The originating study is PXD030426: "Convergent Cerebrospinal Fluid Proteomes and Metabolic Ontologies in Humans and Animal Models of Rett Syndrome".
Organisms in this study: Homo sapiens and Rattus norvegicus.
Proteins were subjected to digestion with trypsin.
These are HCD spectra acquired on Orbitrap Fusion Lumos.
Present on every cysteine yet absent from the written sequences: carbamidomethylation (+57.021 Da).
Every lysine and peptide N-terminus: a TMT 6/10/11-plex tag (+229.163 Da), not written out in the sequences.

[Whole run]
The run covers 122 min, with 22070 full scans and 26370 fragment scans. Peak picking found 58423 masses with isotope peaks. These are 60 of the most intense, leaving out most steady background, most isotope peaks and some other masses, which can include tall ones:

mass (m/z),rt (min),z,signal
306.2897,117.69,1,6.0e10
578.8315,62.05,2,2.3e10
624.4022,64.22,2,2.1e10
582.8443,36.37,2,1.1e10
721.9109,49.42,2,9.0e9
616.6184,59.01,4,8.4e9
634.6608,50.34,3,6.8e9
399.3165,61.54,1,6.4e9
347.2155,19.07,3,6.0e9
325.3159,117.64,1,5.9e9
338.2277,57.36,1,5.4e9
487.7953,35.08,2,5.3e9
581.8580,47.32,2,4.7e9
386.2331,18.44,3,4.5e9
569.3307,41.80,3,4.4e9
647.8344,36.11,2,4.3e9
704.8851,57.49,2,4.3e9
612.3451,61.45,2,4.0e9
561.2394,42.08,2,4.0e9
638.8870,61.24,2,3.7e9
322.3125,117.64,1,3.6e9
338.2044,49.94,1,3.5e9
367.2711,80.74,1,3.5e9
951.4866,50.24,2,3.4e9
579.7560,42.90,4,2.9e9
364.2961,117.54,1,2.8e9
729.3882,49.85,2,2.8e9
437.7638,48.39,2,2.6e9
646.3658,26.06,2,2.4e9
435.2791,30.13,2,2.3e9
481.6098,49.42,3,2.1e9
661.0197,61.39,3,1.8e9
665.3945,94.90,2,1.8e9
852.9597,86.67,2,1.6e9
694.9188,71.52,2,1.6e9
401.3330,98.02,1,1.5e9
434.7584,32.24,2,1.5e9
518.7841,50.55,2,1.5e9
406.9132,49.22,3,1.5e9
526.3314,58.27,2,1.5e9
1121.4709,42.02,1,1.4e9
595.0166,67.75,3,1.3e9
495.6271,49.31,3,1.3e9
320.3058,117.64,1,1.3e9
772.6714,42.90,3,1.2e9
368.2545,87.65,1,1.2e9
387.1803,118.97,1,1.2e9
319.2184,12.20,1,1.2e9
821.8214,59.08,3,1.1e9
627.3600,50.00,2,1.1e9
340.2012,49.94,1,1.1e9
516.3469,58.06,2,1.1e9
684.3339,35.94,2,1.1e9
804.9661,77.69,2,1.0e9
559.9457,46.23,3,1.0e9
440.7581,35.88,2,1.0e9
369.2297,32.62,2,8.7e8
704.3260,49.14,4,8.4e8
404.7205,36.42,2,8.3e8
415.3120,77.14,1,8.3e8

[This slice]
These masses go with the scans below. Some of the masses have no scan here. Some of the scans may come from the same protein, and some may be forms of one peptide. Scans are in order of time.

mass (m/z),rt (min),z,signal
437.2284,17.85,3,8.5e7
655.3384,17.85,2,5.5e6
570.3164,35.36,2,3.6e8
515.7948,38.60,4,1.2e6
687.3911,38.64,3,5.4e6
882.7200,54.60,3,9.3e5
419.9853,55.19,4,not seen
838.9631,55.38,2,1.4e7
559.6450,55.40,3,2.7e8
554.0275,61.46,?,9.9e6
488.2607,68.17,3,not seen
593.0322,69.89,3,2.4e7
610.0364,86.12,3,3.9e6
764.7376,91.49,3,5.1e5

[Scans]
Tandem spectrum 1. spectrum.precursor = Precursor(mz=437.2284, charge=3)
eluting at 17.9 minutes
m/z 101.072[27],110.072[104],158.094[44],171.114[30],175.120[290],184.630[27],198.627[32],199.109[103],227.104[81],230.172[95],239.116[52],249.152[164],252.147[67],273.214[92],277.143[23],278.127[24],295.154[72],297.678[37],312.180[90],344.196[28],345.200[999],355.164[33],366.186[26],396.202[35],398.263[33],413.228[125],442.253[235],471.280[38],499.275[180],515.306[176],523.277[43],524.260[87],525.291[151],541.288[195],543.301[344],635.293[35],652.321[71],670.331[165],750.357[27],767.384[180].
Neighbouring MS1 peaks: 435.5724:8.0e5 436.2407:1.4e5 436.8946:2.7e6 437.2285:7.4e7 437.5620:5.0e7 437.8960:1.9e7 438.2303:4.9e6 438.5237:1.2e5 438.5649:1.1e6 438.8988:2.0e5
Call: DPTPEQTHR
Assignment confidence: firm
Source protein: Alpha-2-antiplasmin (SERPINF2, P08697, Homo sapiens)
Fragment annotation: 175.120 -> y(1) +R, 312.180 -> y(2) +H, 413.228 -> y(3) +T, 541.288 -> y(4) +Q, 670.331 -> y(5) +E, 767.384 -> y(6) +P, 345.200 -> b(1) +D, 442.253 -> b(2) +P, 543.301 -> b(3) +T, 158.094 -> y(1)-NH3, 295.154 -> y(2)-NH3, 396.202 -> y(3)-NH3, 523.277 -> y(4)-H2O, 524.260 -> y(4)-NH3, 652.321 -> y(5)-H2O, 750.357 -> y(6)-NH3, 525.291 -> b(3)-H2O, 515.306 -> a(3), 171.114 -> int. PT-CO, 199.109 -> int. PT, 227.104 -> int. PE, 239.116 -> int. TH, 355.164 -> int. PEQ, 101.072 -> imm(Q), 110.072 -> imm(H), 230.172 -> cleaved tag

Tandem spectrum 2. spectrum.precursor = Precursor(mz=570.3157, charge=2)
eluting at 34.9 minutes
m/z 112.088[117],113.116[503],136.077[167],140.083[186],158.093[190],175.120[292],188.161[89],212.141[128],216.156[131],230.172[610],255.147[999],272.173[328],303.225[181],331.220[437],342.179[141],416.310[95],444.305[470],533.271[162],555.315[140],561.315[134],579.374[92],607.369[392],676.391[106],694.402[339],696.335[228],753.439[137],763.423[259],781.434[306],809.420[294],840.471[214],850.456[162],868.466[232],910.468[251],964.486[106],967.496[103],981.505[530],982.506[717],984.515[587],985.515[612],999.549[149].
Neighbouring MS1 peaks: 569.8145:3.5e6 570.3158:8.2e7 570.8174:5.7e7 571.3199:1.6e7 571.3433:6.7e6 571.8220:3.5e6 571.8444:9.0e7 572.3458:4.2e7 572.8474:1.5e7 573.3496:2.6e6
Call: TLYSSSPR
Assignment confidence: firm
Source protein: Plasma protease C1 inhibitor (SERPING1, P05155, Homo sapiens)
Fragment annotation: 175.120 -> y(1) +R, 272.173 -> y(2) +P, 533.271 -> y(5) +SSS, 696.335 -> y(6) +Y, 809.420 -> y(7) +L, 331.220 -> b(1) +T, 444.305 -> b(2) +L, 607.369 -> b(3) +Y, 694.402 -> b(4) +S, 781.434 -> b(5) +S, 868.466 -> b(6) +S, 158.093 -> y(1)-NH3, 255.147 -> y(2)-NH3, 342.179 -> y(3)-NH3, 676.391 -> b(4)-H2O, 763.423 -> b(5)-H2O, 850.456 -> b(6)-H2O, 303.225 -> a(1), 416.310 -> a(2), 579.374 -> a(3), 753.439 -> a(5), 840.471 -> a(6), 561.315 -> precursor-H2O²⁺, 112.088 -> imm(R-NH3), 136.077 -> imm(Y), 230.172 -> cleaved tag

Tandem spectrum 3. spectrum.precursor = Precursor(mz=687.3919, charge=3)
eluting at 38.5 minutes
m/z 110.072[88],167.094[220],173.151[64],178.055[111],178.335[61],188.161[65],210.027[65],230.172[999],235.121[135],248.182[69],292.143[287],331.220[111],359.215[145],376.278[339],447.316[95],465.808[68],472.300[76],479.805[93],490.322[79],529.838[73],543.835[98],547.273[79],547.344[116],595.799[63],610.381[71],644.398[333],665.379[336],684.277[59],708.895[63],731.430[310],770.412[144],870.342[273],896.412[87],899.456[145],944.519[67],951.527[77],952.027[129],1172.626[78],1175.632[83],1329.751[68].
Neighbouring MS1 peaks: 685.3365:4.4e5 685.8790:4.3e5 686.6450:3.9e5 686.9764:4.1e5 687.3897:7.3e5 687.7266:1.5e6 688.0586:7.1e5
Call: ELKEQQDSPGNK
Assignment confidence: firm
Source protein: Alpha-2-antiplasmin (SERPINF2, P08697, Homo sapiens)
Fragment annotation: 376.278 -> y(1) +K, 490.322 -> y(2) +N, 547.344 -> y(3) +G, 644.398 -> y(4) +P, 731.430 -> y(5) +S, 359.215 -> b(1) +E, 472.300 -> b(2) +L, 479.805 -> b(4)²⁺ +KE, 543.835 -> b(5)²⁺ +Q, 1329.751 -> b(7) +QD, 665.379 -> b(7)²⁺, 708.895 -> b(8)²⁺ +S, 331.220 -> a(1), 230.172 -> cleaved tag

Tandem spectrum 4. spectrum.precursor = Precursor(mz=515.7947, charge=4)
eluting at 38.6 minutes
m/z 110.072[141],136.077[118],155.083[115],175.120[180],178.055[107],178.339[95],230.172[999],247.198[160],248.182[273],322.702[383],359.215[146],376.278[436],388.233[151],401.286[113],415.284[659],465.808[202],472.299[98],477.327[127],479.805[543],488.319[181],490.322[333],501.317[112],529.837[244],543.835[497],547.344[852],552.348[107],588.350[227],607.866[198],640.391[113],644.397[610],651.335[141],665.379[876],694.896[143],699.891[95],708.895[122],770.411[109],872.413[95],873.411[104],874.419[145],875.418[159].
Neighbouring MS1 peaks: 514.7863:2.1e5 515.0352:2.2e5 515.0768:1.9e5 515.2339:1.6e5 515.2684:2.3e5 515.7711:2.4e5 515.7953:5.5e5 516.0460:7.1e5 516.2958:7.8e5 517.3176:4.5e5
Same neutral mass as scan 3, at another charge and at about the same time. The peaks in common include scan 3's b(4)²⁺, b(5)²⁺, b(7)²⁺, b(8)²⁺, y(1), y(2), y(3) and y(4).
Call: ELKEQQDSPGNK
Assignment confidence: firm
Source protein: Alpha-2-antiplasmin (SERPINF2, P08697, Homo sapiens)
Fragment annotation: 376.278 -> y(1) +K, 490.322 -> y(2) +N, 547.344 -> y(3) +G, 644.397 -> y(4) +P, 322.702 -> y(4)²⁺, 359.215 -> b(1) +E, 472.299 -> b(2) +L, 415.284 -> b(3)²⁺ +K, 479.805 -> b(4)²⁺ +E, 543.835 -> b(5)²⁺ +Q, 607.866 -> b(6)²⁺ +Q, 665.379 -> b(7)²⁺ +D, 708.895 -> b(8)²⁺ +S, 699.891 -> b(8)-H2O²⁺, 155.083 -> int. PG, 230.172 -> cleaved tag

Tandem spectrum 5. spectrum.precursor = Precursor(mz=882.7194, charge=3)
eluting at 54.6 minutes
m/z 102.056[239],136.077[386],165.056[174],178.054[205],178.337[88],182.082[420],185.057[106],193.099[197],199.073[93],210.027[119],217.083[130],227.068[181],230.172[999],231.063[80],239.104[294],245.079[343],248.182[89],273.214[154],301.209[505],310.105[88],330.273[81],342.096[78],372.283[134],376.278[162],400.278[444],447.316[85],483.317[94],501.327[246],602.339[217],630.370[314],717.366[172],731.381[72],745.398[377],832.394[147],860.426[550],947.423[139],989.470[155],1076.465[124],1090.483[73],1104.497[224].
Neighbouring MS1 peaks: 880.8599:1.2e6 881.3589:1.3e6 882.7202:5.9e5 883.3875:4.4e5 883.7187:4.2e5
Call: AVTEDDEDEDDDKEDEVGY
Assignment confidence: firm
Source protein: Testican-1 (SPOCK1, Q08629, Homo sapiens)
Fragment annotation: 182.082 -> y(1) +Y, 239.104 -> y(2) +G, 301.209 -> b(1) +A, 400.278 -> b(2) +V, 501.327 -> b(3) +T, 630.370 -> b(4) +E, 745.398 -> b(5) +D, 860.426 -> b(6) +D, 989.470 -> b(7) +E, 1104.497 -> b(8) +D, 1090.483 -> b(15)²⁺, 483.317 -> b(3)-H2O, 273.214 -> a(1), 372.283 -> a(2), 217.083 -> int. ED-CO, 227.068 -> int. ED-H2O, 231.063 -> int. DD, 245.079 -> int. ED, 602.339 -> int. DKE, 717.366 -> int. DDKE, 731.381 -> int. KEDE, 102.056 -> imm(E), 136.077 -> imm(Y), 230.172 -> cleaved tag

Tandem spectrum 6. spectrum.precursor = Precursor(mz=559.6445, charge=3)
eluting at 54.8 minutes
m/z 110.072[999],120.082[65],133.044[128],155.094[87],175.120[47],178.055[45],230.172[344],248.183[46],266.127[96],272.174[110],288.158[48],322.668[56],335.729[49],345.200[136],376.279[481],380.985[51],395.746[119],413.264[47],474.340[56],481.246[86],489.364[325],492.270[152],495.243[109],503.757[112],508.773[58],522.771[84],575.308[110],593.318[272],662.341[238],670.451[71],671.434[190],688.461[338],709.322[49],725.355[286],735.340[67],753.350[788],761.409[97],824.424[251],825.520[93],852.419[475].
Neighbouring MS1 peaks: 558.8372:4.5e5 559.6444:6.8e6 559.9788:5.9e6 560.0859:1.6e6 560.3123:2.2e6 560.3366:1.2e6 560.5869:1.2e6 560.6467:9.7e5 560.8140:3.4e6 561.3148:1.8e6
Call: DFTCVHQALK
Assignment confidence: firm
Source protein: Plasma protease C1 inhibitor (SERPING1, P05155, Homo sapiens)
Fragment annotation: 376.279 -> y(1) +K, 489.364 -> y(2) +L, 688.461 -> y(4) +QA, 825.520 -> y(5) +H, 413.264 -> y(5)²⁺, 345.200 -> b(1) +D, 492.270 -> b(2) +F, 593.318 -> b(3) +T, 753.350 -> b(4) +C, 852.419 -> b(5) +V, 495.243 -> b(6)²⁺ +H, 670.451 -> y(4)-H2O, 671.434 -> y(4)-NH3, 575.308 -> b(3)-H2O, 735.340 -> b(4)-H2O, 725.355 -> a(4), 824.424 -> a(5), 266.127 -> int. HQ, 110.072 -> imm(H), 120.082 -> imm(F), 133.044 -> imm(C(cam)), 230.172 -> cleaved tag

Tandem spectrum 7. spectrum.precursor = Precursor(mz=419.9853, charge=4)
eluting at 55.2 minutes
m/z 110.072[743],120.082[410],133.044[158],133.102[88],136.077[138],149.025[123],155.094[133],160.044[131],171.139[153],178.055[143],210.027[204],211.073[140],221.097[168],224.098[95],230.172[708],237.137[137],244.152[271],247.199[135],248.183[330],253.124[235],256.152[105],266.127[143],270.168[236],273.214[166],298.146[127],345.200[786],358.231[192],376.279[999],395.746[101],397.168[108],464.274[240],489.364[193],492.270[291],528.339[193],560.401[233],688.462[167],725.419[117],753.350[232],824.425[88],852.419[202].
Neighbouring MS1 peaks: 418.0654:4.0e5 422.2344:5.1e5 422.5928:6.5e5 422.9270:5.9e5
The same neutral mass as scan 6, in a different charge state and at about the same time. Recurring here: that scan's b(1), b(2), b(4), b(5), y(1), y(2) and y(4).
Call: DFTCVHQALK
Assignment confidence: firm
Source protein: Plasma protease C1 inhibitor (SERPING1, P05155, Homo sapiens)
Fragment annotation: 376.279 -> y(1) +K, 489.364 -> y(2) +L, 560.401 -> y(3) +A, 688.462 -> y(4) +Q, 345.200 -> b(1) +D, 492.270 -> b(2) +F, 753.350 -> b(4) +TC, 852.419 -> b(5) +V, 464.274 -> a(2), 824.425 -> a(5), 237.137 -> int. VH, 266.127 -> int. HQ, 397.168 -> int. CVH, 110.072 -> imm(H), 120.082 -> imm(F), 133.044 -> imm(C(cam)), 230.172 -> cleaved tag

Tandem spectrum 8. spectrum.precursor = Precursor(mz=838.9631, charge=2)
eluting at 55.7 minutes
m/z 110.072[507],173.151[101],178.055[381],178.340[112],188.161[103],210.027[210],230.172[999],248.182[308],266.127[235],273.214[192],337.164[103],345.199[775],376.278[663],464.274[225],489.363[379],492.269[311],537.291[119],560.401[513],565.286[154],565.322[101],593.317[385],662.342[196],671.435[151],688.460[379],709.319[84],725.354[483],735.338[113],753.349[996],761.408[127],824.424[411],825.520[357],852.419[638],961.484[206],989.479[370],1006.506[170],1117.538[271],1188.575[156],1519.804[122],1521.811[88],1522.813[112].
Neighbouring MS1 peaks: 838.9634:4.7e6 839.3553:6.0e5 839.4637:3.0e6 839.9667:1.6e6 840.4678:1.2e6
The same neutral mass as scan 6, at another charge. Recurring here: scan 6's b(2), b(3), b(4), b(5), y(1), y(2), y(4) and y(5).
Call: DFTCVHQALK
Assignment confidence: firm
Source protein: Plasma protease C1 inhibitor (SERPING1, P05155, Homo sapiens)
Fragment annotation: 376.278 -> y(1) +K, 489.363 -> y(2) +L, 560.401 -> y(3) +A, 688.460 -> y(4) +Q, 825.520 -> y(5) +H, 345.199 -> b(1) +D, 492.269 -> b(2) +F, 593.317 -> b(3) +T, 753.349 -> b(4) +C, 852.419 -> b(5) +V, 989.479 -> b(6) +H, 1117.538 -> b(7) +Q, 1188.575 -> b(8) +A, 671.435 -> y(4)-NH3, 735.338 -> b(4)-H2O, 464.274 -> a(2), 565.322 -> a(3), 725.354 -> a(4), 824.424 -> a(5), 961.484 -> a(6), 266.127 -> int. HQ, 337.164 -> int. HQA, 110.072 -> imm(H), 230.172 -> cleaved tag

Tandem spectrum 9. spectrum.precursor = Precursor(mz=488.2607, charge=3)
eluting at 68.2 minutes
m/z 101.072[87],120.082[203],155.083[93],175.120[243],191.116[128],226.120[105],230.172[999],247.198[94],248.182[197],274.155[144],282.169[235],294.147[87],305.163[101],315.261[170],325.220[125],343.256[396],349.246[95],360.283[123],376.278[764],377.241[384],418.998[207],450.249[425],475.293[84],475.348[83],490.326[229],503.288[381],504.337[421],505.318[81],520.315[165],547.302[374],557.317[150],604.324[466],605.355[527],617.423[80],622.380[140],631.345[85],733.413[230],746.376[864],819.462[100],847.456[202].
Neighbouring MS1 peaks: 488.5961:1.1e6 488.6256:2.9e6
Call: LCQDLGPGAFR
Assignment confidence: firm
Source protein: Alpha-2-antiplasmin (SERPINF2, P08697, Homo sapiens)
Fragment annotation: 175.120 -> y(1) +R, 450.249 -> y(4) +GAF, 547.302 -> y(5) +P, 274.155 -> y(5)²⁺, 604.324 -> y(6) +G, 343.256 -> b(1) +L, 503.288 -> b(2) +C, 631.345 -> b(3) +Q, 746.376 -> b(4) +D, 305.163 -> y(2)-NH3, 315.261 -> a(1), 475.293 -> a(2), 226.120 -> int. PGA, 101.072 -> imm(Q), 120.082 -> imm(F), 230.172 -> cleaved tag

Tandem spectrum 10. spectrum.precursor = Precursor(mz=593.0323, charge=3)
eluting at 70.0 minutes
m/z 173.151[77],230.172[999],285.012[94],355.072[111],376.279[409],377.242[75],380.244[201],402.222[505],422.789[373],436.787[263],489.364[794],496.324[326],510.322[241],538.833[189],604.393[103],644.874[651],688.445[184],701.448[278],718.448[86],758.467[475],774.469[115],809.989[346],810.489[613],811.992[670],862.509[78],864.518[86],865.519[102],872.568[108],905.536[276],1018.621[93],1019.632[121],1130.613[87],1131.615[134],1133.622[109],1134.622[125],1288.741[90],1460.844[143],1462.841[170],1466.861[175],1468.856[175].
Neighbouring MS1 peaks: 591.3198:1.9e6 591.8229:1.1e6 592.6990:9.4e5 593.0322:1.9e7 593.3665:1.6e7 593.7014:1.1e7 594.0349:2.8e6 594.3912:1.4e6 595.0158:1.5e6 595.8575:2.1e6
Call: GDKLFGPDLK
Assignment confidence: firm
Source protein: Alpha-2-antiplasmin (SERPINF2, P08697, Homo sapiens)
Fragment annotation: 376.279 -> y(1) +K, 489.364 -> y(2) +L, 604.393 -> y(3) +D, 701.448 -> y(4) +P, 758.467 -> y(5) +G, 905.536 -> y(6) +F, 1018.621 -> y(7) +L, 688.445 -> y(8)²⁺ +K, 402.222 -> b(2) +GD, 380.244 -> b(3)²⁺ +K, 872.568 -> b(4) +L, 436.787 -> b(4)²⁺, 1019.632 -> b(5) +F, 510.322 -> b(5)²⁺, 538.833 -> b(6)²⁺ +G, 1288.741 -> b(8) +PD, 644.874 -> b(8)²⁺, 230.172 -> cleaved tag

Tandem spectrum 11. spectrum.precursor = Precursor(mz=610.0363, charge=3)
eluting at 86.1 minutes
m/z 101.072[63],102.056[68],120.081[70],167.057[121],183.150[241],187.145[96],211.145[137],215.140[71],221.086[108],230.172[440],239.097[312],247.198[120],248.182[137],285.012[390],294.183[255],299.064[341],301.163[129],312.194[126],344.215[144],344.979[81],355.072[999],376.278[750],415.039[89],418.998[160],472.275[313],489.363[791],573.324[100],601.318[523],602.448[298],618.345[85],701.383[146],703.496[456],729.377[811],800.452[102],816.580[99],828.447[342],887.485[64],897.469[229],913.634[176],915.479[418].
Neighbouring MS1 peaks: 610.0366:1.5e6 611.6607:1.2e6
Call: NQEQVSPLTLLK
Assignment confidence: firm
Source protein: Alpha-2-antiplasmin (SERPINF2, P08697, Homo sapiens)
Fragment annotation: 376.278 -> y(1) +K, 489.363 -> y(2) +L, 602.448 -> y(3) +L, 703.496 -> y(4) +T, 816.580 -> y(5) +L, 913.634 -> y(6) +P, 344.215 -> b(1) +N, 472.275 -> b(2) +Q, 601.318 -> b(3) +E, 729.377 -> b(4) +Q, 828.447 -> b(5) +V, 915.479 -> b(6) +S, 897.469 -> b(6)-H2O, 573.324 -> a(3), 701.383 -> a(4), 800.452 -> a(5), 887.485 -> a(6), 183.150 -> int. PL-CO, 187.145 -> int. LT-CO, 211.145 -> int. PL, 215.140 -> int. LT, 294.183 -> int. PLT-H2O, 312.194 -> int. PLT, 101.072 -> imm(Q), 102.056 -> imm(E), 230.172 -> cleaved tag

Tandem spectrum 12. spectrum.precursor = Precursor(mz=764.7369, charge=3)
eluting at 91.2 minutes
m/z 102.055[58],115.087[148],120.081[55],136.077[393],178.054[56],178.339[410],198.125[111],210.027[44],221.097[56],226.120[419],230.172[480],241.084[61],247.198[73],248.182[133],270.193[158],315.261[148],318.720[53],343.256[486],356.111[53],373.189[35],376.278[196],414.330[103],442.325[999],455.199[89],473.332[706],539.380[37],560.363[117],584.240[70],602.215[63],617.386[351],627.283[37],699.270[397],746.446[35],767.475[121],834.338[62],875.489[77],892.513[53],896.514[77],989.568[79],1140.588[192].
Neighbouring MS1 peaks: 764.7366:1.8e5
Call: LVPPMEEDYPQFGSPK
Assignment confidence: firm
Source protein: Alpha-2-antiplasmin (SERPINF2, P08697, Homo sapiens)
Fragment annotation: 376.278 -> y(1) +K, 473.332 -> y(2) +P, 560.363 -> y(3) +S, 617.386 -> y(4) +G, 892.513 -> y(6) +QF, 989.568 -> y(7) +P, 343.256 -> b(1) +L, 442.325 -> b(2) +V, 539.380 -> b(3) +P, 767.475 -> b(5) +PM, 896.514 -> b(6) +E, 1140.588 -> b(8) +ED, 746.446 -> y(5)-H2O, 875.489 -> y(6)-NH3, 315.261 -> a(1), 414.330 -> a(2), 198.125 -> int. PQ-CO, 226.120 -> int. PQ, 373.189 -> int. PQF, 455.199 -> int. PPME, 584.240 -> int. PPMEE, 602.215 -> int. PMEED, 699.270 -> int. PPMEED, 102.055 -> imm(E), 120.081 -> imm(F), 136.077 -> imm(Y), 230.172 -> cleaved tag

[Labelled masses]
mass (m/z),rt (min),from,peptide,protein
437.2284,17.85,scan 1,DPTPEQTHR,SERPINF2
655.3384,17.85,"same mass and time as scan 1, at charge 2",DPTPEQTHR,SERPINF2
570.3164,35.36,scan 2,TLYSSSPR,SERPING1
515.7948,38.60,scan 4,ELKEQQDSPGNK,SERPINF2
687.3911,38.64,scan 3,ELKEQQDSPGNK,SERPINF2
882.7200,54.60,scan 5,AVTEDDEDEDDDKEDEVGY,SPOCK1
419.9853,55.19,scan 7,DFTCVHQALK,SERPING1
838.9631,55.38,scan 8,DFTCVHQALK,SERPING1
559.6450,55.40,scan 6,DFTCVHQALK,SERPING1
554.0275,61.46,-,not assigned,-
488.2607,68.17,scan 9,LCQDLGPGAFR,SERPINF2
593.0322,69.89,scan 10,GDKLFGPDLK,SERPINF2
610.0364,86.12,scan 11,NQEQVSPLTLLK,SERPINF2
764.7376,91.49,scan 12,LVPPMEEDYPQFGSPK,SERPINF2

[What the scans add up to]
- Scans 1, 3, 4, 9, 10, 11 and 12: 6 peptides of Alpha-2-antiplasmin (SERPINF2, P08697, Homo sapiens). These scans cover residues 40-51, 73-81, 151-161, 443-454 and 466-491 of its 491 residues.
- Scans 2, 6, 7 and 8: 2 peptides of Plasma protease C1 inhibitor (SERPING1, P05155, Homo sapiens). These scans cover residues 202-211 and 242-249 of its 500 residues.